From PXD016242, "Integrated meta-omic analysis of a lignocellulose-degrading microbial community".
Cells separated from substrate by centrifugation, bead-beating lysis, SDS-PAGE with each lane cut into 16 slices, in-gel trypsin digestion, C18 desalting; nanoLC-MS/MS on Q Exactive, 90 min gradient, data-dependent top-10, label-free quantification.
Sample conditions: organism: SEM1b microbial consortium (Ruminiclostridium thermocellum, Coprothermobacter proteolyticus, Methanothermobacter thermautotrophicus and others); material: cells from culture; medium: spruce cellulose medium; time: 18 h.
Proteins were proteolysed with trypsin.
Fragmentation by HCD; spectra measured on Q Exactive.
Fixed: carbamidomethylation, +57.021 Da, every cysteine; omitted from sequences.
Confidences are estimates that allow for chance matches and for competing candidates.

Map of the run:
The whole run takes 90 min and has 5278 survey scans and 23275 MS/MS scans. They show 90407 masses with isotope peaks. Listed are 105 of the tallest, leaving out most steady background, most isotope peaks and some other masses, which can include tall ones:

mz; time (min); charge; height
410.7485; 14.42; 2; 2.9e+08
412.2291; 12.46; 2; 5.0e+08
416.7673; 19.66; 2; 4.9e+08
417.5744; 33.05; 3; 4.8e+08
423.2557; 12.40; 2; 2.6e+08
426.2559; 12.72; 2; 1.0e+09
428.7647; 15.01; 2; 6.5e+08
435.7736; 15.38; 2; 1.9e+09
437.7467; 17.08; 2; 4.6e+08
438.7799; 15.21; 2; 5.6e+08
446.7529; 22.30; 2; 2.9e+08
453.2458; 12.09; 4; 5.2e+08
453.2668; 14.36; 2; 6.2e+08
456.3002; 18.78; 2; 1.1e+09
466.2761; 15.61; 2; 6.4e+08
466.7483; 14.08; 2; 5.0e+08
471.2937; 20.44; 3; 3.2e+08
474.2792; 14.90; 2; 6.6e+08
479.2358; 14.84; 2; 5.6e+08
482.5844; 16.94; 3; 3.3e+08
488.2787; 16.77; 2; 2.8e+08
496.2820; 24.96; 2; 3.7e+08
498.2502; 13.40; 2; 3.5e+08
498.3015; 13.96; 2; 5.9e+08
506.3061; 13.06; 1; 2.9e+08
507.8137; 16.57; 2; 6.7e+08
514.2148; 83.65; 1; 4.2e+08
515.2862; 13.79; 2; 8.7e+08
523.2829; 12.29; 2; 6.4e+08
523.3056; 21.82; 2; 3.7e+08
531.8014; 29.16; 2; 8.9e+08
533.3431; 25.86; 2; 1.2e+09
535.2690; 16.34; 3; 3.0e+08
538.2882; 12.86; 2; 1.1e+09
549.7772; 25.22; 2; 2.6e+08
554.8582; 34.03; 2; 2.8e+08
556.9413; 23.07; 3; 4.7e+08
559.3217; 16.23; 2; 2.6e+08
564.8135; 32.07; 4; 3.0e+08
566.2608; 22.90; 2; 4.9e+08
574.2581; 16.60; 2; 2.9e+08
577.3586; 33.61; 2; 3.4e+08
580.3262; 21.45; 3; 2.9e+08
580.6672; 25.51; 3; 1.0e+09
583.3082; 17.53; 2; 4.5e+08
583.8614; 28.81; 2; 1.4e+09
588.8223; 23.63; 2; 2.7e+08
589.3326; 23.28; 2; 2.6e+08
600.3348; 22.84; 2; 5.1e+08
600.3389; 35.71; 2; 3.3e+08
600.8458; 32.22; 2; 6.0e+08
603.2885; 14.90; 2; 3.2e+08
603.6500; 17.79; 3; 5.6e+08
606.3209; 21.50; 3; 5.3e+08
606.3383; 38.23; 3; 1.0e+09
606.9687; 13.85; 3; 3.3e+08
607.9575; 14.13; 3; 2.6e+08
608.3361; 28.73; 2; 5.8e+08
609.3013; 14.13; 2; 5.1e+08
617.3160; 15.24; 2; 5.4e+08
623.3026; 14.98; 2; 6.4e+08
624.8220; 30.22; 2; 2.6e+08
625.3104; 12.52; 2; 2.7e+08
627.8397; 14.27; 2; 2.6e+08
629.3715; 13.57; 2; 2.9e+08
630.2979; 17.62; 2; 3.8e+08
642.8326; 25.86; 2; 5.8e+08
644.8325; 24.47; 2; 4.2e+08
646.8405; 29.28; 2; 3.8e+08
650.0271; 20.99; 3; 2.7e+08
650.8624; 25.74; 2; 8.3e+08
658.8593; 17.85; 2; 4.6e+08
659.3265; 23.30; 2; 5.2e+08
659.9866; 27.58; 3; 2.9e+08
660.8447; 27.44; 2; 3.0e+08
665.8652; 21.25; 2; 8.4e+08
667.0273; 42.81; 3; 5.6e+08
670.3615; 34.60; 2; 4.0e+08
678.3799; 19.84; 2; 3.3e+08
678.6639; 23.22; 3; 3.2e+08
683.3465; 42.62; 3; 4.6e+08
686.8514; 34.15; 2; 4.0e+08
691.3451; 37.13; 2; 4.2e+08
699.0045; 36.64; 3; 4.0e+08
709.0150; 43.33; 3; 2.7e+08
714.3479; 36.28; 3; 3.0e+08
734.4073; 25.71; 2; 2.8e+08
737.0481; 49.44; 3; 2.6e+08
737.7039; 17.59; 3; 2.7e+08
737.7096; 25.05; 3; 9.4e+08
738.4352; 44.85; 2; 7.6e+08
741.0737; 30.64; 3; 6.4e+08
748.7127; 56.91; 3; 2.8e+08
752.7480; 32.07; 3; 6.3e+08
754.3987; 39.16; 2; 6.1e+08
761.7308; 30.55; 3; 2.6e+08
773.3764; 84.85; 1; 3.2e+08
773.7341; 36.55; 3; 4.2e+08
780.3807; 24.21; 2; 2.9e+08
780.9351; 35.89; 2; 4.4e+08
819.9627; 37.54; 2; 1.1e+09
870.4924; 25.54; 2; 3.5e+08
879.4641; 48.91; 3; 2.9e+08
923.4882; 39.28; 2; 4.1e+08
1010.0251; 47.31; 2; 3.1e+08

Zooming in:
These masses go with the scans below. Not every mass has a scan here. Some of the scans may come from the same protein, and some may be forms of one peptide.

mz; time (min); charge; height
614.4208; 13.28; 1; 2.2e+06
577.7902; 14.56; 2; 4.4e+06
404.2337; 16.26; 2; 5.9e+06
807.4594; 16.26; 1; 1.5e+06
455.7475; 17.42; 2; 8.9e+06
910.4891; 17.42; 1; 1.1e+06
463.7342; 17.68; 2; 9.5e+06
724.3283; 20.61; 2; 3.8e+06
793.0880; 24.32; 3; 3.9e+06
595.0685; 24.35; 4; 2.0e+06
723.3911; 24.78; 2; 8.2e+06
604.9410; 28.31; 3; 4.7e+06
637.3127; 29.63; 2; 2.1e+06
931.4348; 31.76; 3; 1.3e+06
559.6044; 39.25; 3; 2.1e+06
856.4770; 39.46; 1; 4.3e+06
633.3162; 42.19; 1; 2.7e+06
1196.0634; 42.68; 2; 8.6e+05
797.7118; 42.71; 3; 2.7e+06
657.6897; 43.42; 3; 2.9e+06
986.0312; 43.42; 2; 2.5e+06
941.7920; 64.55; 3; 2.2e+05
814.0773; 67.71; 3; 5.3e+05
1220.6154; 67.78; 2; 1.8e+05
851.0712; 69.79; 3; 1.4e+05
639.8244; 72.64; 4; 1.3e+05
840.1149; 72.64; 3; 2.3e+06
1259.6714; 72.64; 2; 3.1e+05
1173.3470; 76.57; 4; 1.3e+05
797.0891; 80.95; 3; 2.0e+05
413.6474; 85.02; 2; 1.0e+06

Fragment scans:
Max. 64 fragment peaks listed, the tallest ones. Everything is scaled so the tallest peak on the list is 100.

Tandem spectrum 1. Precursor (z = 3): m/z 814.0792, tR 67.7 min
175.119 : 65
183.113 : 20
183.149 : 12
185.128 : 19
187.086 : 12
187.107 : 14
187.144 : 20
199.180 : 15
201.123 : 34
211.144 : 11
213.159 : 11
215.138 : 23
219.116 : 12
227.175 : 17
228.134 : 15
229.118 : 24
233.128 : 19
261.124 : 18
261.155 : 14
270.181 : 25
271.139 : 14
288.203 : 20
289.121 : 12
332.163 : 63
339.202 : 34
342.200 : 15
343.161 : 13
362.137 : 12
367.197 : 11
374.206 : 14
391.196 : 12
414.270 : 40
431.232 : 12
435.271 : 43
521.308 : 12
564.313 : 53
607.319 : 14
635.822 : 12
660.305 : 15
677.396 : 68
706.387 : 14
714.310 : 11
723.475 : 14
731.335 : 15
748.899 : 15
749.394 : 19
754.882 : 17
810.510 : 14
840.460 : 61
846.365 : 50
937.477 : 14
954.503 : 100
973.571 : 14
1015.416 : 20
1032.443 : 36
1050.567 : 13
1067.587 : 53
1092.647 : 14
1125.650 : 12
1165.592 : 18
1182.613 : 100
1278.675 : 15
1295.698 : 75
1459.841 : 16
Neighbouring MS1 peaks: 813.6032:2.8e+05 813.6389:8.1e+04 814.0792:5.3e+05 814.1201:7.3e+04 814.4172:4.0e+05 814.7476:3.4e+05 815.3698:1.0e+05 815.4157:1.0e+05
Potential peptides:
- AIM[Oxidation]VDNADWLLDLNYIEFLR 0.99
Protein: Tyrosine--tRNA ligase (tyrS, A3DDC9, Acetivibrio thermocellus)
Matched peaks:
m/z 175.119: y1+
m/z 288.203: y2+
m/z 435.271: y3+
m/z 564.313: y4+
m/z 677.396: y5+
m/z 339.202: y5++
m/z 840.460: y6+
m/z 954.503: y7+
m/z 1067.587: y8+
m/z 1182.613: y9+
m/z 1295.698: y10+
m/z 185.128: b2+
m/z 332.163: b3+
m/z 431.232: b4+
m/z 660.305: b6+
m/z 731.335: b7+
m/z 846.365: b8+
m/z 1032.443: b9+
m/z 937.477: y7-NH3+
m/z 1050.567: y8-NH3+
m/z 1165.592: y9-NH3+
m/z 1278.675: y10-NH3+
m/z 714.310: b7-NH3+
m/z 1015.416: b9-NH3+
m/z 199.180: int(LL-CO)
m/z 201.123: int(LD-CO)
m/z 227.175: int(LL)
m/z 228.134: int(LN)
m/z 229.118: int(LD)
m/z 342.200: int(LLD)
m/z 343.161: int(DLN)
m/z 362.137: int(M[Oxidation]VD)
m/z 391.196: int(LNY)

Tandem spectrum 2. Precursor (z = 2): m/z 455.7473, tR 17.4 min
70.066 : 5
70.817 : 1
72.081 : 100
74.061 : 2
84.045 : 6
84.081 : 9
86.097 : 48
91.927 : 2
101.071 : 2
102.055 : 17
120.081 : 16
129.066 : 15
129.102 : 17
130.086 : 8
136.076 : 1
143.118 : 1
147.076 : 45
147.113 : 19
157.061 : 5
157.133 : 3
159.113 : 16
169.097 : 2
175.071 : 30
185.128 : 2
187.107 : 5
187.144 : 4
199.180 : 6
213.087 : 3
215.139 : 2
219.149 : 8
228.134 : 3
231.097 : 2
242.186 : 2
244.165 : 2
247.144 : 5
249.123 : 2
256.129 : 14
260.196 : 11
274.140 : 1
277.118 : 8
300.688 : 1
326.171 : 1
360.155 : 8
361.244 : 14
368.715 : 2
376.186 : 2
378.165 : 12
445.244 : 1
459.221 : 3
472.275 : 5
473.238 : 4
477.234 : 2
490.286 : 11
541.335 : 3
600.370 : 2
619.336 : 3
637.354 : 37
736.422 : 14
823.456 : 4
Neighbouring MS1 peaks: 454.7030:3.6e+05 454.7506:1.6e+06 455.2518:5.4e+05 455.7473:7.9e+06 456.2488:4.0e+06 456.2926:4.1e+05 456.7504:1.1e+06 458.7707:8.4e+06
Potential peptides:
- SSVFETLK 0.99
Protein: Tyrosine--tRNA ligase (tyrS, A3DDC9, Acetivibrio thermocellus)
Matched peaks:
m/z 147.113: y1+
m/z 260.196: y2+
m/z 361.244: y3+
m/z 490.286: y4+
m/z 637.354: y5+
m/z 736.422: y6+
m/z 368.715: y6++
m/z 823.456: y7+
m/z 175.071: b2+
m/z 274.140: b3+
m/z 129.102: y1-H2O+
m/z 130.086: y1-NH3+
m/z 242.186: y2-H2O+
m/z 472.275: y4-H2O+
m/z 157.061: b2-H2O+
m/z 256.129: b3-H2O+
m/z 147.076: a2+
m/z 159.113: int(SV-CO)
m/z 169.097: int(SV-H2O)
m/z 187.107: int(SV)
m/z 187.144: int(TL-CO)
m/z 213.087: int(ET-H2O)
m/z 215.139: int(TL)
m/z 219.149: int(VF-CO)
m/z 231.097: int(ET)
m/z 247.144: int(VF)
m/z 249.123: int(FE-CO)
m/z 277.118: int(FE)
m/z 360.155: int(FET-H2O)
m/z 376.186: int(VFE)
m/z 378.165: int(FET)
m/z 477.234: int(VFET)
m/z 72.081: V immonium
m/z 74.061: T immonium
m/z 84.045: E-H2O immonium
m/z 84.081: K-NH3 immonium
m/z 86.097: L/I immonium
m/z 102.055: E immonium
m/z 120.081: F immonium

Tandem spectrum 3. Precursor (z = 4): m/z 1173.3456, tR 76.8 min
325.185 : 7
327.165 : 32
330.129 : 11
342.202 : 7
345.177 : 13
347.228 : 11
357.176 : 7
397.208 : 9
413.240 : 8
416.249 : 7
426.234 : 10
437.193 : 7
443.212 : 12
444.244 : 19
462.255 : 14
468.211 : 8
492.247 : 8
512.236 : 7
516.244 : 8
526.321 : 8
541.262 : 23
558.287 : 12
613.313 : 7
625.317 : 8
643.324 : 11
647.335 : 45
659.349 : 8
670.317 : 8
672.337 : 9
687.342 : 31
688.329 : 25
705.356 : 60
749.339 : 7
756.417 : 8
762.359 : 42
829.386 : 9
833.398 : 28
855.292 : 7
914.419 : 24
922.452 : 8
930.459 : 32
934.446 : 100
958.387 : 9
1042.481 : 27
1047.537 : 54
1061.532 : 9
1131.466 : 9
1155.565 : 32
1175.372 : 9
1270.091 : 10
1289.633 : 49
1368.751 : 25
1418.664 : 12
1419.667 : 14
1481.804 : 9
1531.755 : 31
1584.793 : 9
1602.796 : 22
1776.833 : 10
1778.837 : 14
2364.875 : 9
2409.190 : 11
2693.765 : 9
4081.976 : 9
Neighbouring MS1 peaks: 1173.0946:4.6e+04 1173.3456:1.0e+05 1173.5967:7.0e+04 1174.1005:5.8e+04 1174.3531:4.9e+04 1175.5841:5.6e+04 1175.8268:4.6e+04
Potential peptides: not identified

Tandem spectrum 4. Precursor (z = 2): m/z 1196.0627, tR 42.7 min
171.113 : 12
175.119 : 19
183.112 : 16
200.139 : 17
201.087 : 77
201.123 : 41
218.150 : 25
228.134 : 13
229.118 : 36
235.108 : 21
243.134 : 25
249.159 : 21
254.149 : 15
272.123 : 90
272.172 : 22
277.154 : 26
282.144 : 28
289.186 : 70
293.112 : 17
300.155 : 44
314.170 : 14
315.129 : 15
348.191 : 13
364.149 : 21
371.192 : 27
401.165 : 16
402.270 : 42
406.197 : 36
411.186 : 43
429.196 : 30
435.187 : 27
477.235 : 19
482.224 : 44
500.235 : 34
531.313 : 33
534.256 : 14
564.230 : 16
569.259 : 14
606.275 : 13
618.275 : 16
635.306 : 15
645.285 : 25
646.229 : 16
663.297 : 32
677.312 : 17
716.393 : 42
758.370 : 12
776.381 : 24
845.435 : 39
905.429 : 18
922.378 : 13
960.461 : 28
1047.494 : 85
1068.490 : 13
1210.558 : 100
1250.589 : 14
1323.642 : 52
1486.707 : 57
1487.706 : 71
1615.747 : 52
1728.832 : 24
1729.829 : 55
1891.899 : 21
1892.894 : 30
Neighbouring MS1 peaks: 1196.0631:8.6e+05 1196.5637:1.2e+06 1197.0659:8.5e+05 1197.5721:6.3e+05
Potential peptides:
- EVAEAYLEYLYSDEGQEIAAK 0.99
Protein: Sulfate ABC transporter, periplasmic sulfate-binding protein (Cthe_2531, A3DIF4, Acetivibrio thermocellus)
Matched peaks:
m/z 218.150: y2+
m/z 289.186: y3+
m/z 402.270: y4+
m/z 531.313: y5+
m/z 716.393: y7+
m/z 845.435: y8+
m/z 960.461: y9+
m/z 1047.494: y10+
m/z 1210.558: y11+
m/z 1323.642: y12+
m/z 1486.707: y13+
m/z 1615.747: y14+
m/z 1728.832: y15+
m/z 1891.899: y16+
m/z 229.118: b2+
m/z 300.155: b3+
m/z 429.196: b4+
m/z 500.235: b5+
m/z 663.297: b6+
m/z 776.381: b7+
m/z 905.429: b8+
m/z 1068.490: b9+
m/z 200.139: y2-H2O+
m/z 282.144: b3-H2O+
m/z 411.186: b4-H2O+
m/z 482.224: b5-H2O+
m/z 645.285: b6-H2O+
m/z 758.370: b7-H2O+
m/z 201.123: a2+
m/z 635.306: a6+
m/z 171.113: int(VA)
m/z 201.087: int(AE)
m/z 235.108: int(AY)
m/z 243.134: int(LE)
m/z 249.159: int(YL-CO)
m/z 272.123: int(AEA)
m/z 277.154: int(YL)
m/z 293.112: int(EY)
m/z 314.170: int(EIA)
m/z 315.129: int(EGQ)
m/z 348.191: int(AYL)
m/z 364.149: int(EAY)
m/z 371.192: int(QEI)
m/z 406.197: int(YLE)
m/z 435.187: int(AEAY)
m/z 477.235: int(EAYL)
m/z 569.259: int(YLEY)
m/z 1487.706: y13+ isotope
m/z 1892.894: y16+ isotope

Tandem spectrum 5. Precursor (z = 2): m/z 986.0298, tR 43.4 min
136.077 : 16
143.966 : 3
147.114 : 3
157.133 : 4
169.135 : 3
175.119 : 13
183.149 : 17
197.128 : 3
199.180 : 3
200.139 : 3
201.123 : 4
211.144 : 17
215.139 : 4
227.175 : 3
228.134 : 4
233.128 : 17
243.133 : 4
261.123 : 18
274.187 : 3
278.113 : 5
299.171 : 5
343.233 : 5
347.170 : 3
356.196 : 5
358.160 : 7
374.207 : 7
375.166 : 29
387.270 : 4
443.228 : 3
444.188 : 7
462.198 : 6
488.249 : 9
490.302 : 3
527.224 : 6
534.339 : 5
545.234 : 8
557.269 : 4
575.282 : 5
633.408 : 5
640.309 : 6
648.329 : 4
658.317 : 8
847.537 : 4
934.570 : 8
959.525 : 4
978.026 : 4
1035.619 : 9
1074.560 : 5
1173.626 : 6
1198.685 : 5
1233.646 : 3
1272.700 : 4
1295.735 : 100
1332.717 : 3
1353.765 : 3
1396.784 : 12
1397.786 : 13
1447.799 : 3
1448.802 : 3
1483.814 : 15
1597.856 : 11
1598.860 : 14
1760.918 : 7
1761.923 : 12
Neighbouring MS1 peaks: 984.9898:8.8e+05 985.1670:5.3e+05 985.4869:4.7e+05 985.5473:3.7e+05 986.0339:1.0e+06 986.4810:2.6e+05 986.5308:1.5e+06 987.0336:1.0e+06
Potential peptides:
- LPYNSTPYTSTIVFLVR 0.99
Protein: Sulfate ABC transporter, periplasmic sulfate-binding protein (Cthe_2531, A3DIF4, Acetivibrio thermocellus)
Matched peaks:
m/z 175.119: y1+
m/z 274.187: y2+
m/z 387.270: y3+
m/z 534.339: y4+
m/z 633.408: y5+
m/z 847.537: y7+
m/z 934.570: y8+
m/z 1035.619: y9+
m/z 1198.685: y10+
m/z 1295.735: y11+
m/z 1396.784: y12+
m/z 1483.814: y13+
m/z 1597.856: y14+
m/z 1760.918: y15+
m/z 211.144: b2+
m/z 374.207: b3+
m/z 488.249: b4+
m/z 575.282: b5+
m/z 356.196: b3-H2O+
m/z 557.269: b5-H2O+
m/z 658.317: b6-H2O+
m/z 183.149: a2+
m/z 197.128: int(TI-H2O)
m/z 215.139: int(TI)
m/z 233.128: int(PY-CO)
m/z 261.123: int(PY)
m/z 278.113: int(YN)
m/z 375.166: int(PYN)
m/z 462.198: int(PYNS)
m/z 136.077: Y immonium
m/z 1397.786: y12+ isotope
m/z 1598.860: y14+ isotope
m/z 1761.923: y15+ isotope

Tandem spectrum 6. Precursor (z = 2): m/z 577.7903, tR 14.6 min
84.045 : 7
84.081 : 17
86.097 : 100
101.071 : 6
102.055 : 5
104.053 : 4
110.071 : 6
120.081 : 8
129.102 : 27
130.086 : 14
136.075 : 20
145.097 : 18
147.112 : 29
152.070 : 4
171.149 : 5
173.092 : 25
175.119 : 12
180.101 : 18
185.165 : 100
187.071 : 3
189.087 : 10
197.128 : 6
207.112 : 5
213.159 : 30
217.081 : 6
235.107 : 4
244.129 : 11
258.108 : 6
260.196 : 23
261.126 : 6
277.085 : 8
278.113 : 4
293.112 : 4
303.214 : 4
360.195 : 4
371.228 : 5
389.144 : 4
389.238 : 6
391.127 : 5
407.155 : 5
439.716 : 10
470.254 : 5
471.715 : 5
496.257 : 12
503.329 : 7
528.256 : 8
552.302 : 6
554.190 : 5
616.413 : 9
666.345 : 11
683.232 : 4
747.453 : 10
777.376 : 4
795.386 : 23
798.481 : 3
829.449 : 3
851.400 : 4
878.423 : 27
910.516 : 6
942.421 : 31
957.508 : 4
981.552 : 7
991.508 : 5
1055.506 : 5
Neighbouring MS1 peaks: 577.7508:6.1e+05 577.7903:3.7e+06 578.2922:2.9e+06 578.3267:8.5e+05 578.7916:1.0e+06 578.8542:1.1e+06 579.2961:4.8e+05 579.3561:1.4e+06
Potential peptides: unknown
Part of the spectrum fits: TAAYMISIKR (2+), giving b2+ 173.092, y1+ 175.119, b3+ 244.129, y2+ 303.214, y4+ 503.329, y5+ 616.413, y6+ 747.453, y7+ 910.516, y8+ 981.552

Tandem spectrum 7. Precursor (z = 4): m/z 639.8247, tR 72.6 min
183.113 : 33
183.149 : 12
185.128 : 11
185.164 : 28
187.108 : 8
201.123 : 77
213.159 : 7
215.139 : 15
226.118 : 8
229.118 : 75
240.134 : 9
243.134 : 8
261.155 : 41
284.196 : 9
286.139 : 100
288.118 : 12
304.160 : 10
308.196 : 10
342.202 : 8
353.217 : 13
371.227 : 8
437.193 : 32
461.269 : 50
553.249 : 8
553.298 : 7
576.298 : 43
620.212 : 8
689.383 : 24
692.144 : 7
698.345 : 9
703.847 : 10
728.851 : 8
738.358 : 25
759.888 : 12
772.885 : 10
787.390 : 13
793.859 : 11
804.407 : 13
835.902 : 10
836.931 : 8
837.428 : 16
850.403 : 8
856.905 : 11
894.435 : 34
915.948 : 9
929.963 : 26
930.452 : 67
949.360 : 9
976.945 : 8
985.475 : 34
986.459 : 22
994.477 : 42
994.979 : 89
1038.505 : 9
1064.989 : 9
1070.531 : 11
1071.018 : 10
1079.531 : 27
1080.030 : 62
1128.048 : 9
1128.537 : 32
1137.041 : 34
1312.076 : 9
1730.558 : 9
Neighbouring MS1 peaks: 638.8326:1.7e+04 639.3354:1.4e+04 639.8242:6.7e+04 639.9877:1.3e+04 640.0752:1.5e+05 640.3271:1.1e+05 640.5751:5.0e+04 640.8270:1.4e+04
Potential peptides:
- AVIDGLEADVVTLALAYDIDSINK with a calcium ion in place of two protons (+37.947 Da); the site is not settled 0.40
Protein: Sulfate ABC transporter, periplasmic sulfate-binding protein (Cthe_2531, A3DIF4, Acetivibrio thermocellus), if the peptide is right
Matched peaks:
m/z 261.155: y2+
m/z 461.269: y4+
m/z 576.298: y5+
m/z 689.383: y6+
m/z 804.407: y7+
m/z 1038.505: y9+
m/z 894.435: y16++
m/z 929.963: y17++
m/z 994.477: y18++
m/z 1079.531: y20++
m/z 1137.041: y21++
m/z 284.196: b3+
m/z 787.390: y7-NH3+
m/z 985.475: y18-H2O++
m/z 1070.531: y20-H2O++
m/z 1071.018: y20-NH3++
m/z 1128.048: y21-H2O++
m/z 1128.537: y21-NH3++
m/z 286.139: int(IDG)
m/z 994.979: y18++ isotope
m/z 1080.030: y20++ isotope

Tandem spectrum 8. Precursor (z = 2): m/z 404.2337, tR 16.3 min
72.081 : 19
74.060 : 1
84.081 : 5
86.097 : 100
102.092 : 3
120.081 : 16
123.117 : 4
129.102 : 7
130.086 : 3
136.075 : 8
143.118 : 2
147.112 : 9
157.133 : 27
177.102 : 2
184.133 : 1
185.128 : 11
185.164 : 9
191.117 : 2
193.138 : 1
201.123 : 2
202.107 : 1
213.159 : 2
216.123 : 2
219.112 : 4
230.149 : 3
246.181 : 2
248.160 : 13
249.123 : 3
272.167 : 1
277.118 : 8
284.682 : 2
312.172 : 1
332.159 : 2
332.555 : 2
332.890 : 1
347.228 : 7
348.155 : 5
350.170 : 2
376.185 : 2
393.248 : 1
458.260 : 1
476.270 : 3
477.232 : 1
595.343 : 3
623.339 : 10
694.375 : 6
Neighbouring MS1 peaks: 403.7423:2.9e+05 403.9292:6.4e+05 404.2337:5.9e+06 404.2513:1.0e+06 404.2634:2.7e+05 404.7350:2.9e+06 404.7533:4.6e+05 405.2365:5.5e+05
Potential peptides:
- LAFEVTK 0.99
Protein: Tyrosine--tRNA ligase (tyrS, A3DDC9, Acetivibrio thermocellus)
Matched peaks:
m/z 147.112: y1+
m/z 248.160: y2+
m/z 347.228: y3+
m/z 476.270: y4+
m/z 623.339: y5+
m/z 312.172: y5++
m/z 694.375: y6+
m/z 185.128: b2+
m/z 129.102: y1-H2O+
m/z 130.086: y1-NH3+
m/z 230.149: y2-H2O+
m/z 458.260: y4-H2O+
m/z 157.133: a2+
m/z 191.117: int(AF-CO)
m/z 201.123: int(VT)
m/z 219.112: int(AF)
m/z 249.123: int(FE-CO)
m/z 277.118: int(FE)
m/z 348.155: int(AFE)
m/z 376.185: int(FEV)
m/z 477.232: int(FEVT)
m/z 72.081: V immonium
m/z 74.060: T immonium
m/z 84.081: K-NH3 immonium
m/z 86.097: L/I immonium
m/z 120.081: F immonium

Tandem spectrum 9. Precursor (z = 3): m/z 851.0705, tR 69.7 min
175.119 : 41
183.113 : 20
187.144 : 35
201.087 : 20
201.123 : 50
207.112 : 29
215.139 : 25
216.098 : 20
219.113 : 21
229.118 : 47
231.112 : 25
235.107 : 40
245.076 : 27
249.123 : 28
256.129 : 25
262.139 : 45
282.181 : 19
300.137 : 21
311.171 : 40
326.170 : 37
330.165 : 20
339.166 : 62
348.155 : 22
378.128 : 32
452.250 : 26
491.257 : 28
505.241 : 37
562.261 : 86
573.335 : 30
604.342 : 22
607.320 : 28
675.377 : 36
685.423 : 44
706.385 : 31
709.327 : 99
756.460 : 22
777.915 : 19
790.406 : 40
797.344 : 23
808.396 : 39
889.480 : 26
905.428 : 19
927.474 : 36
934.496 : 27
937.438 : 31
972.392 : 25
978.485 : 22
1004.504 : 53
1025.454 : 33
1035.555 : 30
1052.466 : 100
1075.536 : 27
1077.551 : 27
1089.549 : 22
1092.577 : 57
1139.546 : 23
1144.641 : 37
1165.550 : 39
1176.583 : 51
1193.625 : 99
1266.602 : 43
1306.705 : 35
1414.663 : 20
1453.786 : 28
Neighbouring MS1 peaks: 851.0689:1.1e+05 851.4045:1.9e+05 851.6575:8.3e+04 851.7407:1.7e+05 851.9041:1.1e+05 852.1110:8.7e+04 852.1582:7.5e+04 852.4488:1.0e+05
Potential peptides:
- YASQFAEVELFTIDEVFGGWDK 0.99
Protein: Sulfate ABC transporter, periplasmic sulfate-binding protein (Cthe_2531, A3DIF4, Acetivibrio thermocellus)
Matched peaks:
m/z 262.139: y2+
m/z 505.241: y4+
m/z 562.261: y5+
m/z 709.327: y6+
m/z 808.396: y7+
m/z 937.438: y8+
m/z 1052.466: y9+
m/z 1165.550: y10+
m/z 1266.602: y11+
m/z 235.107: b2+
m/z 797.344: b7+
m/z 1025.454: b9+
m/z 216.098: y3-NH3++
m/z 207.112: a2+
m/z 330.165: int(TID)
m/z 348.155: int(FAE)

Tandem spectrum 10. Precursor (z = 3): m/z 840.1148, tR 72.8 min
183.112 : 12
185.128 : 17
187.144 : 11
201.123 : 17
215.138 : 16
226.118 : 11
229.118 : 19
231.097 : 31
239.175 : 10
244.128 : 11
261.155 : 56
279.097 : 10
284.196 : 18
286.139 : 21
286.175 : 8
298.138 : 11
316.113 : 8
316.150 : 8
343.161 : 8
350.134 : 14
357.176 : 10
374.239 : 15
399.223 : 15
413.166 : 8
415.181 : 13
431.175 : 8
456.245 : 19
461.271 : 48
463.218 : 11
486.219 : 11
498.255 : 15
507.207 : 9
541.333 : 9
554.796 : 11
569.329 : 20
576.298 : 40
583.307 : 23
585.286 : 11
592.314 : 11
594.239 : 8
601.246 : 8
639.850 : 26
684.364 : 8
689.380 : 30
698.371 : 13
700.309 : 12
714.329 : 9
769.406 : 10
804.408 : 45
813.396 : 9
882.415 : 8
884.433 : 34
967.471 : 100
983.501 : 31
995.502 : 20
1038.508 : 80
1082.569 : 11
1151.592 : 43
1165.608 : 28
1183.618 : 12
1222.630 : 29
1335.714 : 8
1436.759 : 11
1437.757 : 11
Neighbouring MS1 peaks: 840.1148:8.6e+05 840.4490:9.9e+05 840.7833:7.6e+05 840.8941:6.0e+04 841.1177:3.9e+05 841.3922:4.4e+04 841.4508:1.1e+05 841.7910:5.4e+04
Potential peptides:
- AVIDGLEADVVTLALAYDIDSINK 0.99
Protein: Sulfate ABC transporter, periplasmic sulfate-binding protein (Cthe_2531, A3DIF4, Acetivibrio thermocellus)
Matched peaks:
m/z 261.155: y2+
m/z 374.239: y3+
m/z 461.271: y4+
m/z 576.298: y5+
m/z 689.380: y6+
m/z 804.408: y7+
m/z 967.471: y8+
m/z 1038.508: y9+
m/z 1151.592: y10+
m/z 1222.630: y11+
m/z 1335.714: y12+
m/z 1436.759: y13+
m/z 284.196: b3+
m/z 399.223: b4+
m/z 456.245: b5+
m/z 569.329: b6+
m/z 698.371: b7+
m/z 769.406: b8+
m/z 884.433: b9+
m/z 983.501: b10+
m/z 1082.569: b11+
m/z 1183.618: b12+
m/z 244.128: y2-NH3+
m/z 1165.608: b12-H2O+
m/z 541.333: a6+
m/z 183.112: int(VT-H2O)
m/z 185.128: int(LA)
m/z 187.144: int(TL-CO)
m/z 201.123: int(VT)
m/z 215.138: int(TL)
m/z 229.118: int(ID)
m/z 279.097: int(YD)
m/z 286.139: int(IDG)
m/z 286.175: int(TLA)
m/z 298.138: int(IDS-H2O)
m/z 316.113: int(EAD)
m/z 316.150: int(IDS)
m/z 350.134: int(AYD)
m/z 415.181: int(DGLE)
m/z 431.175: int(DIDS)
m/z 463.218: int(LAYD)
m/z 507.207: int(YDID)
m/z 1437.757: y13+ isotope

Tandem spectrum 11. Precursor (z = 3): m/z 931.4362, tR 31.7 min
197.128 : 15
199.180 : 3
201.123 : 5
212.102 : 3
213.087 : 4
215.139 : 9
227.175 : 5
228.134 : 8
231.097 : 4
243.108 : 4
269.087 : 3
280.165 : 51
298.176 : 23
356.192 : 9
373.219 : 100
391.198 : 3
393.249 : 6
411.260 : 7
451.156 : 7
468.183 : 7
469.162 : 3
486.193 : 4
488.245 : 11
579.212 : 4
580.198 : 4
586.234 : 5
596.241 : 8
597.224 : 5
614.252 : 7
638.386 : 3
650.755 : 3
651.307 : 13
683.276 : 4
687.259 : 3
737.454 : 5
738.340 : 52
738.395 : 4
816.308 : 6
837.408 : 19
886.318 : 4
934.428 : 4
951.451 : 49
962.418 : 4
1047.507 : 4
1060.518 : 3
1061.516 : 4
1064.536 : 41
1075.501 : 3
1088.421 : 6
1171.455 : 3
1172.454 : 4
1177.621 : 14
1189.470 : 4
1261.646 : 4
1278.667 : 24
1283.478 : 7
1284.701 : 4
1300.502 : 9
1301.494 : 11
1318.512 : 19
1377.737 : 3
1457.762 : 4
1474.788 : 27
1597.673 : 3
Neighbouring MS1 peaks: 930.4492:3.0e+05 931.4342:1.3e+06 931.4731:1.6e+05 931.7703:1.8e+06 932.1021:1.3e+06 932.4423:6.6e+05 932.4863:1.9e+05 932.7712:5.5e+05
Potential peptides:
- EAGNNQSDSGQTEPVTILNVSYDPTR 0.99
Protein: Sulfate ABC transporter, periplasmic sulfate-binding protein (Cthe_2531, A3DIF4, Acetivibrio thermocellus)
Matched peaks:
m/z 373.219: y3+
m/z 488.245: y4+
m/z 651.307: y5+
m/z 738.340: y6+
m/z 837.408: y7+
m/z 951.451: y8+
m/z 1064.536: y9+
m/z 1177.621: y10+
m/z 1278.667: y11+
m/z 1377.737: y12+
m/z 1474.788: y13+
m/z 486.193: b5+
m/z 614.252: b6+
m/z 816.308: b8+
m/z 1088.421: b11+
m/z 1189.470: b12+
m/z 1318.512: b13+
m/z 356.192: y3-NH3+
m/z 934.428: y8-NH3+
m/z 1047.507: y9-NH3+
m/z 1261.646: y11-NH3+
m/z 1457.762: y13-NH3+
m/z 468.183: b5-H2O+
m/z 469.162: b5-NH3+
m/z 596.241: b6-H2O+
m/z 597.224: b6-NH3+
m/z 683.276: b7-H2O+
m/z 886.318: b9-NH3+
m/z 1171.455: b12-H2O+
m/z 1300.502: b13-H2O+
m/z 1301.494: b13-NH3+
m/z 1597.673: b16-H2O+
m/z 197.128: int(PV)
m/z 199.180: int(IL-CO)
m/z 201.123: int(VT)
m/z 213.087: int(DP)
m/z 215.139: int(TI)
m/z 227.175: int(IL)
m/z 228.134: int(LN)
m/z 231.097: int(TE)
m/z 243.108: int(NQ)
m/z 280.165: int(PVT-H2O)
m/z 298.176: int(PVT)
m/z 411.260: int(PVTI)
m/z 638.386: int(PVTILN)
m/z 1172.454: b12-H2O+ isotope

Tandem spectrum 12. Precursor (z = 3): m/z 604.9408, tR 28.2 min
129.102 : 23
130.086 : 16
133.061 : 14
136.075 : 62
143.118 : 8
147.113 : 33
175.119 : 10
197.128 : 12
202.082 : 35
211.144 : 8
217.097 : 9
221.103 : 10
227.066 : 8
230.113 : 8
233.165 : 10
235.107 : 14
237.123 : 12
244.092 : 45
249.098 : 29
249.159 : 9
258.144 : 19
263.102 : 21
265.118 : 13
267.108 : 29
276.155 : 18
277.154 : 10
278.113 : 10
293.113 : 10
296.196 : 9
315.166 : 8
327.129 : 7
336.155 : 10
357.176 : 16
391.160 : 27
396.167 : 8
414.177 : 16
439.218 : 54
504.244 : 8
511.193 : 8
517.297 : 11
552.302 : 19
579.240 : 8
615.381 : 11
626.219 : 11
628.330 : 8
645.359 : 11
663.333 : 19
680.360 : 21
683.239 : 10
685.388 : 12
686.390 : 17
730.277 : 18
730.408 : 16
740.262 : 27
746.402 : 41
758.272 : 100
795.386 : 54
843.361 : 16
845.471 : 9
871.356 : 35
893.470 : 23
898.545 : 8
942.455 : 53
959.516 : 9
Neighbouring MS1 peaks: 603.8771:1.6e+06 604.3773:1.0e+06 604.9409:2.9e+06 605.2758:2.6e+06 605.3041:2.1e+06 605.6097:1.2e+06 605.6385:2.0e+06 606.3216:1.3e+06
Potential peptides:
- EHFDDGGIFDQIYEK 0.99
Protein: Sulfate ABC transporter, periplasmic sulfate-binding protein (Cthe_2531, A3DIF4, Acetivibrio thermocellus)
Matched peaks:
m/z 147.113: y1+
m/z 276.155: y2+
m/z 439.218: y3+
m/z 552.302: y4+
m/z 680.360: y5+
m/z 795.386: y6+
m/z 942.455: y7+
m/z 267.108: b2+
m/z 414.177: b3+
m/z 758.272: b7+
m/z 871.356: b8+
m/z 129.102: y1-H2O+
m/z 130.086: y1-NH3+
m/z 258.144: y2-H2O+
m/z 663.333: y5-NH3+
m/z 249.098: b2-H2O+
m/z 396.167: b3-H2O+
m/z 511.193: b4-H2O+
m/z 626.219: b5-H2O+
m/z 683.239: b6-H2O+
m/z 740.262: b7-H2O+
m/z 730.277: a7+
m/z 843.361: a8+
m/z 235.107: int(FD-CO)
m/z 244.092: int(DQ)
m/z 249.159: int(IY-CO)
m/z 263.102: int(FD)
m/z 265.118: int(YE-CO)
m/z 277.154: int(IY)
m/z 293.113: int(YE)
m/z 357.176: int(DQI)
m/z 391.160: int(FDQ)
m/z 504.244: int(IFDQ)
m/z 136.075: Y immonium

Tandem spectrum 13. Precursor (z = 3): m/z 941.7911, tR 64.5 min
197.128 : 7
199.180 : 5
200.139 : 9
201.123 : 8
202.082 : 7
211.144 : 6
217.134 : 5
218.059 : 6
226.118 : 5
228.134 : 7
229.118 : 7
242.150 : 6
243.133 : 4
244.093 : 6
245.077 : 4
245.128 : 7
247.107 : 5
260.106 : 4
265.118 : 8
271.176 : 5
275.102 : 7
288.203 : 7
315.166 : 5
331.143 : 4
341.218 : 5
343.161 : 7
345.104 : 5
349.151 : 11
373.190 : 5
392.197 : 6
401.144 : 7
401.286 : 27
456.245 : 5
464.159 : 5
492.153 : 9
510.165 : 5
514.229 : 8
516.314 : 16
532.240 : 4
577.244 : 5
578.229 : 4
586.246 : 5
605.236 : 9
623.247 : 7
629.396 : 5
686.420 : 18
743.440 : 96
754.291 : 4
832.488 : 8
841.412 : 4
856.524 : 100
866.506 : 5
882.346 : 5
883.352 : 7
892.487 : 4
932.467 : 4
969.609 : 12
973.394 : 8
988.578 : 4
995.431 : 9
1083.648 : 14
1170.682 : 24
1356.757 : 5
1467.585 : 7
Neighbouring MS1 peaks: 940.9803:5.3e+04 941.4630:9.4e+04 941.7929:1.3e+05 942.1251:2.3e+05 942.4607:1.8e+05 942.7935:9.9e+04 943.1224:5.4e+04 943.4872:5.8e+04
Potential peptides:
- EYGCIMQLGGDDQWSNILGGIDLIR 0.99
Protein: Tyrosine--tRNA ligase (tyrS, A3DDC9, Acetivibrio thermocellus)
Matched peaks:
m/z 288.203: y2+
m/z 401.286: y3+
m/z 516.314: y4+
m/z 629.396: y5+
m/z 686.420: y6+
m/z 743.440: y7+
m/z 856.524: y8+
m/z 969.609: y9+
m/z 1083.648: y10+
m/z 1170.682: y11+
m/z 1356.757: y12+
m/z 510.165: b4+
m/z 623.247: b5+
m/z 754.291: b6+
m/z 882.346: b7+
m/z 995.431: b8+
m/z 1467.585: b13+
m/z 271.176: y2-NH3+
m/z 275.102: b2-H2O+
m/z 492.153: b4-H2O+
m/z 605.236: b5-H2O+
m/z 265.118: a2+
m/z 200.139: int(NI-CO)
m/z 201.123: int(ID-CO)
m/z 202.082: int(SN)
m/z 218.059: int(GC)
m/z 228.134: int(NI)
m/z 229.118: int(ID)
m/z 242.150: int(QL)
m/z 244.093: int(DQ)
m/z 260.106: int(MQ)
m/z 315.166: int(SNI)
m/z 331.143: int(GCI)
m/z 341.218: int(NIL)
m/z 343.161: int(LGGD)
m/z 345.104: int(GGDD)
m/z 373.190: int(IMQ)

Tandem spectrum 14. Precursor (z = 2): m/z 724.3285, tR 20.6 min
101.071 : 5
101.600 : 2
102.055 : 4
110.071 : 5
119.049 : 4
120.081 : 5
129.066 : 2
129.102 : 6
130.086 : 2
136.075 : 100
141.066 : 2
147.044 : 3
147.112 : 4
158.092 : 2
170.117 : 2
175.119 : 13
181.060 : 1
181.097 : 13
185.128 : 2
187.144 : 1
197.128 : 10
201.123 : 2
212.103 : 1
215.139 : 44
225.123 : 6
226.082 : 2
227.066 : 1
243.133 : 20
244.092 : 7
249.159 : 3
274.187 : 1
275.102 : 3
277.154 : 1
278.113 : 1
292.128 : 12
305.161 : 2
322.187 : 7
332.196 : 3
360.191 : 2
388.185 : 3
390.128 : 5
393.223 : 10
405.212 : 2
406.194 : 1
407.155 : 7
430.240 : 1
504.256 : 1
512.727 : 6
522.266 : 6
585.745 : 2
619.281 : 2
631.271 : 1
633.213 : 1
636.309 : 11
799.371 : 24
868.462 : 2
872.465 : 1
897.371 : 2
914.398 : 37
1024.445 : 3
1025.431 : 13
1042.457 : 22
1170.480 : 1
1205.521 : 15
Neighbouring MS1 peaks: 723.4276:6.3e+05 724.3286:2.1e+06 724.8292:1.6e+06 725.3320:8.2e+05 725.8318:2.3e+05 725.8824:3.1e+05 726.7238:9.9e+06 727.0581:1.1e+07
Potential peptides:
- ELYQDYNEAFR 0.99
Protein: Sulfate ABC transporter, periplasmic sulfate-binding protein (Cthe_2531, A3DIF4, Acetivibrio thermocellus)
Matched peaks:
m/z 175.119: y1+
m/z 322.187: y2+
m/z 393.223: y3+
m/z 522.266: y4+
m/z 636.309: y5+
m/z 799.371: y6+
m/z 914.398: y7+
m/z 1042.457: y8+
m/z 1205.521: y9+
m/z 243.133: b2+
m/z 406.194: b3+
m/z 158.092: y1-NH3+
m/z 305.161: y2-NH3+
m/z 504.256: y4-H2O+
m/z 619.281: y5-NH3+
m/z 897.371: y7-NH3+
m/z 1024.445: y8-H2O+
m/z 1025.431: y8-NH3+
m/z 512.727: y8-H2O++
m/z 225.123: b2-H2O+
m/z 388.185: b3-H2O+
m/z 631.271: b5-H2O+
m/z 102.055: a1+
m/z 215.139: a2+
m/z 244.092: int(QD)
m/z 249.159: int(LY-CO)
m/z 277.154: int(LY)
m/z 278.113: int(YN)
m/z 292.128: int(YQ)
m/z 405.212: int(LYQ)
m/z 407.155: int(YQD)
m/z 101.071: Q immonium
m/z 120.081: F immonium
m/z 136.075: Y immonium

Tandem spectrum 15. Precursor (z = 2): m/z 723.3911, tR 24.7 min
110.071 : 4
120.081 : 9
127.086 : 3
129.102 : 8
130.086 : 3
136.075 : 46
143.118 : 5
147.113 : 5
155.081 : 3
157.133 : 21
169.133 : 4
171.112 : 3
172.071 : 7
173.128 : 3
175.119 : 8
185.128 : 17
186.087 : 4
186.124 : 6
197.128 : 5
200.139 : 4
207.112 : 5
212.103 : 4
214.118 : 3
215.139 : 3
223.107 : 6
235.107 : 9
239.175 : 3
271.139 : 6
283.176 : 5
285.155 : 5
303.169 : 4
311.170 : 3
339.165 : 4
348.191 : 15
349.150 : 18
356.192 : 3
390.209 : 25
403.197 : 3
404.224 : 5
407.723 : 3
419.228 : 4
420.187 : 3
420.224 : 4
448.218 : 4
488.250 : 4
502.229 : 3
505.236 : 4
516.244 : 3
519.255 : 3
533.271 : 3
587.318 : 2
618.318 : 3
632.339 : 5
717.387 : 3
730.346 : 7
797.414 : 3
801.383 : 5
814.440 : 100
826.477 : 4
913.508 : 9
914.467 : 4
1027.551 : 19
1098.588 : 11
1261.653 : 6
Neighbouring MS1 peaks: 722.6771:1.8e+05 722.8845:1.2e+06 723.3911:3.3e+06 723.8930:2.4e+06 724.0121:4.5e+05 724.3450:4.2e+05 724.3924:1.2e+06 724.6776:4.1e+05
Potential peptides:
- AIYANVPVLDSGAR 0.99
Protein: Sulfate ABC transporter, periplasmic sulfate-binding protein (Cthe_2531, A3DIF4, Acetivibrio thermocellus)
Matched peaks:
m/z 175.119: y1+
m/z 390.209: y4+
m/z 505.236: y5+
m/z 618.318: y6+
m/z 717.387: y7+
m/z 814.440: y8+
m/z 407.723: y8++
m/z 913.508: y9+
m/z 1027.551: y10+
m/z 1098.588: y11+
m/z 1261.653: y12+
m/z 185.128: b2+
m/z 348.191: b3+
m/z 419.228: b4+
m/z 533.271: b5+
m/z 632.339: b6+
m/z 797.414: y8-NH3+
m/z 516.244: b5-NH3+
m/z 157.133: a2+
m/z 169.133: int(VP-CO)
m/z 186.087: int(AN)
m/z 186.124: int(NV-CO)
m/z 197.128: int(VP)
m/z 207.112: int(YA-CO)
m/z 214.118: int(NV)
m/z 235.107: int(YA)
m/z 285.155: int(ANV)
m/z 311.170: int(NVP)
m/z 349.150: int(YAN)
m/z 448.218: int(YANV)
m/z 136.075: Y immonium
Probable co-eluting peptide: GNVFILAPNDGTAR (2+), giving b2+ 172.071, b3+ 271.139, y4+ 404.224, y5+ 519.255, y7+ 730.346, y8+ 801.383, y9+ 914.467

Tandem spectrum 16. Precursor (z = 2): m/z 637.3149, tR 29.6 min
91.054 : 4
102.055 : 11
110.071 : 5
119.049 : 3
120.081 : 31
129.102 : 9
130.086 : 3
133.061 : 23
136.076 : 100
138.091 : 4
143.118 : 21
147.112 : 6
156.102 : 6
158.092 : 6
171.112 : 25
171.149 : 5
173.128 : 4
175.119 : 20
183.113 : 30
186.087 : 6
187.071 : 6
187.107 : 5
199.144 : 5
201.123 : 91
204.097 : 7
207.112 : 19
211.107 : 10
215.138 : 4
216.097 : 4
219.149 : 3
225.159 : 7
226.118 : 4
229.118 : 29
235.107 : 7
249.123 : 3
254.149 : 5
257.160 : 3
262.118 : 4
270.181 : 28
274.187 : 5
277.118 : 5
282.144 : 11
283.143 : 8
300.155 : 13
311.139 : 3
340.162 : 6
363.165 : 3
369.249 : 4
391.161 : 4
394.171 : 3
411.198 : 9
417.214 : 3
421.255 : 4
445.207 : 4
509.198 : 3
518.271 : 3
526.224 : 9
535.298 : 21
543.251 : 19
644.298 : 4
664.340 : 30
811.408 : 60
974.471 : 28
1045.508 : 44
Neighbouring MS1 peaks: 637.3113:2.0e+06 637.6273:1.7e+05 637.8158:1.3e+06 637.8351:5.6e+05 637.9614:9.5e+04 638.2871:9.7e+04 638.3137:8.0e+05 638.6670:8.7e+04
Potential peptides:
- EVAYFENFVR 0.99
Protein: Glucose-6-phosphate isomerase (pgi, A3DBX9, Acetivibrio thermocellus)
Matched peaks:
m/z 175.119: y1+
m/z 274.187: y2+
m/z 421.255: y3+
m/z 535.298: y4+
m/z 664.340: y5+
m/z 811.408: y6+
m/z 974.471: y7+
m/z 1045.508: y8+
m/z 229.118: b2+
m/z 300.155: b3+
m/z 158.092: y1-NH3+
m/z 257.160: y2-NH3+
m/z 518.271: y4-NH3+
m/z 211.107: b2-H2O+
m/z 282.144: b3-H2O+
m/z 445.207: b4-H2O+
m/z 102.055: a1+
m/z 201.123: a2+
m/z 143.118: int(VA-CO)
m/z 171.112: int(VA)
m/z 207.112: int(AY-CO)
m/z 235.107: int(AY)
m/z 249.123: int(FE-CO)
m/z 262.118: int(NF)
m/z 277.118: int(FE)
m/z 283.143: int(YF-CO)
m/z 311.139: int(YF)
m/z 391.161: int(FEN)
m/z 120.081: F immonium
m/z 136.076: Y immonium

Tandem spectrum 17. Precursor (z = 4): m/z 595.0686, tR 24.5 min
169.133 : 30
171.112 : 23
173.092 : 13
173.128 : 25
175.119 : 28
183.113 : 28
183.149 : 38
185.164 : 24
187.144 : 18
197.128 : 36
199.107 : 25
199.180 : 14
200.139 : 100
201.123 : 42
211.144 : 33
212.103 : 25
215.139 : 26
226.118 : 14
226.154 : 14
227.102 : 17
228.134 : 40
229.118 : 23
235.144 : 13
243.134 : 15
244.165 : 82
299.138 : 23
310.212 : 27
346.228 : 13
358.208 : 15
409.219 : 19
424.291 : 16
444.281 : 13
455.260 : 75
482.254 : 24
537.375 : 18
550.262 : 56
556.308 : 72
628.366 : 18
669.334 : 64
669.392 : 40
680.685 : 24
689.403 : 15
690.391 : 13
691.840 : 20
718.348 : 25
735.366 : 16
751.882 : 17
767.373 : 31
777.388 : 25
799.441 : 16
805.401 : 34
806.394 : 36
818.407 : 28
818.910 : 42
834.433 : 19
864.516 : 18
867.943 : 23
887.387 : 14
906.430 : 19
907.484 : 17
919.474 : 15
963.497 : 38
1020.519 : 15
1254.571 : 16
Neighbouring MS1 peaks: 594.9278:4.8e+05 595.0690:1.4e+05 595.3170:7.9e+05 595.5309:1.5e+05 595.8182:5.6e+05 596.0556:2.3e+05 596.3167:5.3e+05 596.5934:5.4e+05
Potential peptides:
- NIKDWDDLARPGVEVITPNPK 0.90
Protein: Sulfate ABC transporter, periplasmic sulfate-binding protein (Cthe_2531, A3DIF4, Acetivibrio thermocellus)
Matched peaks:
m/z 244.165: y2+
m/z 358.208: y3+
m/z 455.260: y4+
m/z 556.308: y5+
m/z 669.392: y6+
m/z 228.134: b2+
m/z 887.387: b7+
m/z 805.401: b14++
m/z 226.154: y2-H2O+
m/z 200.139: a2+

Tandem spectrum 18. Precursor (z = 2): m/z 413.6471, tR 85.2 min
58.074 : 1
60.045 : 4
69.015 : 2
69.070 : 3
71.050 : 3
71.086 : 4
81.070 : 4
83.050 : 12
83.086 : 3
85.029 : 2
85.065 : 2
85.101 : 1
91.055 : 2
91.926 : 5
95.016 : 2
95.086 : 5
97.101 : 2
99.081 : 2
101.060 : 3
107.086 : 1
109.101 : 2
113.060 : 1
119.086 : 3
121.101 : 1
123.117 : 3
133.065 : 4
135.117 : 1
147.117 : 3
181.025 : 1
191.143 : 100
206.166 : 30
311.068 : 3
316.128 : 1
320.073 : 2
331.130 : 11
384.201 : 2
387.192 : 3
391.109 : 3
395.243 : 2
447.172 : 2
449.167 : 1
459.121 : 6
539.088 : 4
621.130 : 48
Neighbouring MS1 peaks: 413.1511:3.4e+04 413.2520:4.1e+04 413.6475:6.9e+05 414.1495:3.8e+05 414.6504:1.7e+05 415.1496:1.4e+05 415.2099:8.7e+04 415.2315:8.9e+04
Potential peptides: no peptide assigned

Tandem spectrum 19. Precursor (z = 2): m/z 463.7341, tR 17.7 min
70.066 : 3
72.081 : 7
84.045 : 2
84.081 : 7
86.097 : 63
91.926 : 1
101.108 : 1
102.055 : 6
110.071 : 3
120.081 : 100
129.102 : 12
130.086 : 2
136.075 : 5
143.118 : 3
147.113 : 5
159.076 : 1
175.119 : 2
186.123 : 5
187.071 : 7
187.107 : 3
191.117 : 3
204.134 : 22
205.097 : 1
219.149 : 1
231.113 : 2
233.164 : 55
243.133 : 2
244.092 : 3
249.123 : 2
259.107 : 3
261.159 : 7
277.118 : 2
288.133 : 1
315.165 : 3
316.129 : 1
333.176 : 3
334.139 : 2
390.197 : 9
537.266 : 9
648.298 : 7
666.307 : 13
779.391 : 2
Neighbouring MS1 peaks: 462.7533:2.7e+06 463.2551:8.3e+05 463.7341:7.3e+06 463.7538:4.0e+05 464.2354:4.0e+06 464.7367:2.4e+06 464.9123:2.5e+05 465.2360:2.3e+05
Potential peptides:
- FIEFGEGK 0.99
Protein: Tyrosine--tRNA ligase (tyrS, A3DDC9, Acetivibrio thermocellus)
Matched peaks:
m/z 147.113: y1+
m/z 204.134: y2+
m/z 333.176: y3+
m/z 666.307: y6+
m/z 779.391: y7+
m/z 261.159: b2+
m/z 390.197: b3+
m/z 537.266: b4+
m/z 129.102: y1-H2O+
m/z 130.086: y1-NH3+
m/z 186.123: y2-H2O+
m/z 187.107: y2-NH3+
m/z 315.165: y3-H2O+
m/z 648.298: y6-H2O+
m/z 233.164: a2+
m/z 159.076: int(GE-CO)
m/z 187.071: int(GE)
m/z 205.097: int(FG)
m/z 243.133: int(IE)
m/z 244.092: int(GEG)
m/z 249.123: int(EF-CO)
m/z 259.107: int(EF-H2O)
m/z 277.118: int(EF)
m/z 316.129: int(EFG-H2O)
m/z 334.139: int(EFG)
m/z 84.045: E-H2O immonium
m/z 84.081: K-NH3 immonium
m/z 86.097: L/I immonium
m/z 101.108: K immonium
m/z 102.055: E immonium
m/z 120.081: F immonium

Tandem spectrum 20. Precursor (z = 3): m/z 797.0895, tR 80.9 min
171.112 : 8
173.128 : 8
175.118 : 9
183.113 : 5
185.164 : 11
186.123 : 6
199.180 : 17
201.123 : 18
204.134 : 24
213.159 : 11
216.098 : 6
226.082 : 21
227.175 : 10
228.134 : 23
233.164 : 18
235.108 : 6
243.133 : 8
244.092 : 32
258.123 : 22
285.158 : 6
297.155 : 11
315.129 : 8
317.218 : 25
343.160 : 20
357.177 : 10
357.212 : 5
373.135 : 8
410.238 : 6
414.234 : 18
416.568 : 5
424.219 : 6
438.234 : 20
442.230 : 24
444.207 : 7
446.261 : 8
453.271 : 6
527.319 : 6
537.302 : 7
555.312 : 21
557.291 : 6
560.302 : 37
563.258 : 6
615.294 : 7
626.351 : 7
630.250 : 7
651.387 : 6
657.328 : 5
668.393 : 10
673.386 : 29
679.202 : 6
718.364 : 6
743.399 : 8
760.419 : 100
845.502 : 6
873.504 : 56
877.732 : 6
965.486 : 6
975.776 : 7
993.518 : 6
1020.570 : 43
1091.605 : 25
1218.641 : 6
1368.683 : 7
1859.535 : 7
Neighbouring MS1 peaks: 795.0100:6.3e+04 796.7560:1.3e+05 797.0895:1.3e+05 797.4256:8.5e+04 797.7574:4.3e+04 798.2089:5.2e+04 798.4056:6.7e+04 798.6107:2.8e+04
Potential peptides:
- GLGDVLIAWENEAFLSLNELGK at M+1 0.99
Protein: Sulfate ABC transporter, periplasmic sulfate-binding protein (Cthe_2531, A3DIF4, Acetivibrio thermocellus)
Matched peaks:
m/z 204.134: y2+
m/z 317.218: y3+
m/z 446.261: y4+
m/z 560.302: y5+
m/z 673.386: y6+
m/z 760.419: y7+
m/z 873.504: y8+
m/z 1020.570: y9+
m/z 1091.605: y10+
m/z 171.112: b2+
m/z 228.134: b3+
m/z 343.160: b4+
m/z 442.230: b5+
m/z 555.312: b6+
m/z 668.393: b7+
m/z 1368.683: b13+
m/z 186.123: y2-H2O+
m/z 743.399: y7-NH3+
m/z 424.219: b5-H2O+
m/z 537.302: b6-H2O+
m/z 414.234: a5+
m/z 527.319: a6+
m/z 173.128: int(LS-CO)
m/z 183.113: int(LS-H2O)
m/z 185.164: int(VL-CO)
m/z 199.180: int(LI-CO)
m/z 201.123: int(LS)
m/z 213.159: int(VL)
m/z 216.098: int(EN-CO)
m/z 226.082: int(EN-H2O)
m/z 227.175: int(LI)
m/z 243.133: int(EL)
m/z 244.092: int(EN)
m/z 258.123: int(AW)
m/z 315.129: int(NEA)
m/z 357.177: int(LNE)
m/z 373.135: int(ENE)
m/z 444.207: int(SLNE)

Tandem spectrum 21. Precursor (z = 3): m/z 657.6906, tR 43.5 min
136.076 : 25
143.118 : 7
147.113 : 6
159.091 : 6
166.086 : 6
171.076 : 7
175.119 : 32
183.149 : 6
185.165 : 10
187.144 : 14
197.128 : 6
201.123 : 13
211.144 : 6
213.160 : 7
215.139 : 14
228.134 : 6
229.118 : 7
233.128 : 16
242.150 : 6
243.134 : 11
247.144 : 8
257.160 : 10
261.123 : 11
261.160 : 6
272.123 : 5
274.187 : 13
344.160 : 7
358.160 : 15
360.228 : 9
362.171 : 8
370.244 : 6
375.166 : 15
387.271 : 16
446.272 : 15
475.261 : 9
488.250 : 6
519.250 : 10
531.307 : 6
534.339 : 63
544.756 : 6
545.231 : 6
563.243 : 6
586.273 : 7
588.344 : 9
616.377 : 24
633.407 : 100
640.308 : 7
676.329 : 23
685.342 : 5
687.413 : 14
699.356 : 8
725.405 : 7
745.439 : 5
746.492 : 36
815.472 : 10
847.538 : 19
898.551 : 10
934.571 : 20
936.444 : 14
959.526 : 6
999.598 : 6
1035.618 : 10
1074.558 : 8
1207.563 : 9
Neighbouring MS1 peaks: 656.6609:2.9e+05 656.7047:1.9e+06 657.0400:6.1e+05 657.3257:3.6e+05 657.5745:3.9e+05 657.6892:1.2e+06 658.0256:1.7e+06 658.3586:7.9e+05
The same neutral mass as scan 5, at another charge and at about the same time. Shared peaks include scan 5's y1+, y2+, y3+, y4+, y5+, y7+, y8+ and y9+.
Potential peptides:
- LPYNSTPYTSTIVFLVR 0.99
Protein: Sulfate ABC transporter, periplasmic sulfate-binding protein (Cthe_2531, A3DIF4, Acetivibrio thermocellus)
Matched peaks:
m/z 175.119: y1+
m/z 274.187: y2+
m/z 387.271: y3+
m/z 534.339: y4+
m/z 633.407: y5+
m/z 746.492: y6+
m/z 847.538: y7+
m/z 934.571: y8+
m/z 1035.618: y9+
m/z 211.144: b2+
m/z 488.250: b4+
m/z 676.329: b6+
m/z 936.444: b8+
m/z 257.160: y2-NH3+
m/z 370.244: y3-NH3+
m/z 616.377: y5-NH3+
m/z 1207.563: b11-H2O+
m/z 183.149: a2+
m/z 185.165: int(IV-CO)
m/z 187.144: int(TI-CO)
m/z 197.128: int(TI-H2O)
m/z 213.160: int(IV)
m/z 215.139: int(TI)
m/z 233.128: int(PY-CO)
m/z 247.144: int(VF)
m/z 261.123: int(PY)
m/z 261.160: int(FL)
m/z 344.160: int(TPY-H2O)
m/z 360.228: int(IVF)
m/z 362.171: int(TPY)
m/z 375.166: int(PYN)
m/z 563.243: int(PYNST)
m/z 136.076: Y immonium

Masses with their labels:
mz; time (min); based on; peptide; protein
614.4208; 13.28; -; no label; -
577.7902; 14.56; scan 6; no label; -
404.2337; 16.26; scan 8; LAFEVTK; tyrS
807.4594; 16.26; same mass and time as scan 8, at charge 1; LAFEVTK; tyrS
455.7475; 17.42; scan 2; SSVFETLK; tyrS
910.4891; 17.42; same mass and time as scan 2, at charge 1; SSVFETLK; tyrS
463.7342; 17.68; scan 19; FIEFGEGK; tyrS
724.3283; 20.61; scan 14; ELYQDYNEAFR; Sulfate ABC transporter, periplasmic sulfate-binding protein (A3DIF4)
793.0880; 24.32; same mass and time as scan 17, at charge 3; NIKDWDDLARPGVEVITPNPK; Sulfate ABC transporter, periplasmic sulfate-binding protein (A3DIF4)
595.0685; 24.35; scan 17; NIKDWDDLARPGVEVITPNPK; Sulfate ABC transporter, periplasmic sulfate-binding protein (A3DIF4)
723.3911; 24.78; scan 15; AIYANVPVLDSGAR; Sulfate ABC transporter, periplasmic sulfate-binding protein (A3DIF4)
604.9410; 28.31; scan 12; EHFDDGGIFDQIYEK; Sulfate ABC transporter, periplasmic sulfate-binding protein (A3DIF4)
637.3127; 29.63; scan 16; EVAYFENFVR; pgi
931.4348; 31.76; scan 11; EAGNNQSDSGQTEPVTILNVSYDPTR; Sulfate ABC transporter, periplasmic sulfate-binding protein (A3DIF4)
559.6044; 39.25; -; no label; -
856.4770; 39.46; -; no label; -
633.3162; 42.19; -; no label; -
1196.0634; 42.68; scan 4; EVAEAYLEYLYSDEGQEIAAK; Sulfate ABC transporter, periplasmic sulfate-binding protein (A3DIF4)
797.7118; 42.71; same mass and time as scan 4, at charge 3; EVAEAYLEYLYSDEGQEIAAK; Sulfate ABC transporter, periplasmic sulfate-binding protein (A3DIF4)
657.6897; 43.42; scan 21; LPYNSTPYTSTIVFLVR; Sulfate ABC transporter, periplasmic sulfate-binding protein (A3DIF4)
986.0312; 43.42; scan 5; LPYNSTPYTSTIVFLVR; Sulfate ABC transporter, periplasmic sulfate-binding protein (A3DIF4)
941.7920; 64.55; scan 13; EYGCIMQLGGDDQWSNILGGIDLIR; tyrS
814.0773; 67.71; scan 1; AIM[Oxidation]VDNADWLLDLNYIEFLR; tyrS
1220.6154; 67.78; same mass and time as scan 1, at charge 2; AIM[Oxidation]VDNADWLLDLNYIEFLR; tyrS
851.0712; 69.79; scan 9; YASQFAEVELFTIDEVFGGWDK; Sulfate ABC transporter, periplasmic sulfate-binding protein (A3DIF4)
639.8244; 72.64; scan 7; AVIDGLEADVVTLALAYDIDSINK + a calcium ion in place of two protons (+37.947 Da) (site open) (only a guess); Sulfate ABC transporter, periplasmic sulfate-binding protein (A3DIF4), if the peptide is right
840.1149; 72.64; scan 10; AVIDGLEADVVTLALAYDIDSINK; Sulfate ABC transporter, periplasmic sulfate-binding protein (A3DIF4)
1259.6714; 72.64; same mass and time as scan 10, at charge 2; AVIDGLEADVVTLALAYDIDSINK; Sulfate ABC transporter, periplasmic sulfate-binding protein (A3DIF4)
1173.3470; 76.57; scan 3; no label; -
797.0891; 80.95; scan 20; GLGDVLIAWENEAFLSLNELGK at M+1; Sulfate ABC transporter, periplasmic sulfate-binding protein (A3DIF4)
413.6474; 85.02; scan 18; no label; -

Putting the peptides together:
- Scans 1, 2, 8, 13 and 19: 5 peptides of Tyrosine--tRNA ligase (tyrS, A3DDC9, Acetivibrio thermocellus). These scans cover residues 2-9, 109-136, 182-206 and 294-300 of its 408 residues.
- Scans 4, 5, 9, 10, 11, 12, 14, 15, 17, 20 and 21: 10 peptides of Sulfate ABC transporter, periplasmic sulfate-binding protein (Cthe_2531, A3DIF4, Acetivibrio thermocellus). These scans cover residues 33-69, 95-118, 131-147, 153-173, 206-219, 229-250, 282-302, 316-337 and 341-355 of its 356 residues. Scan 7 may belong here too.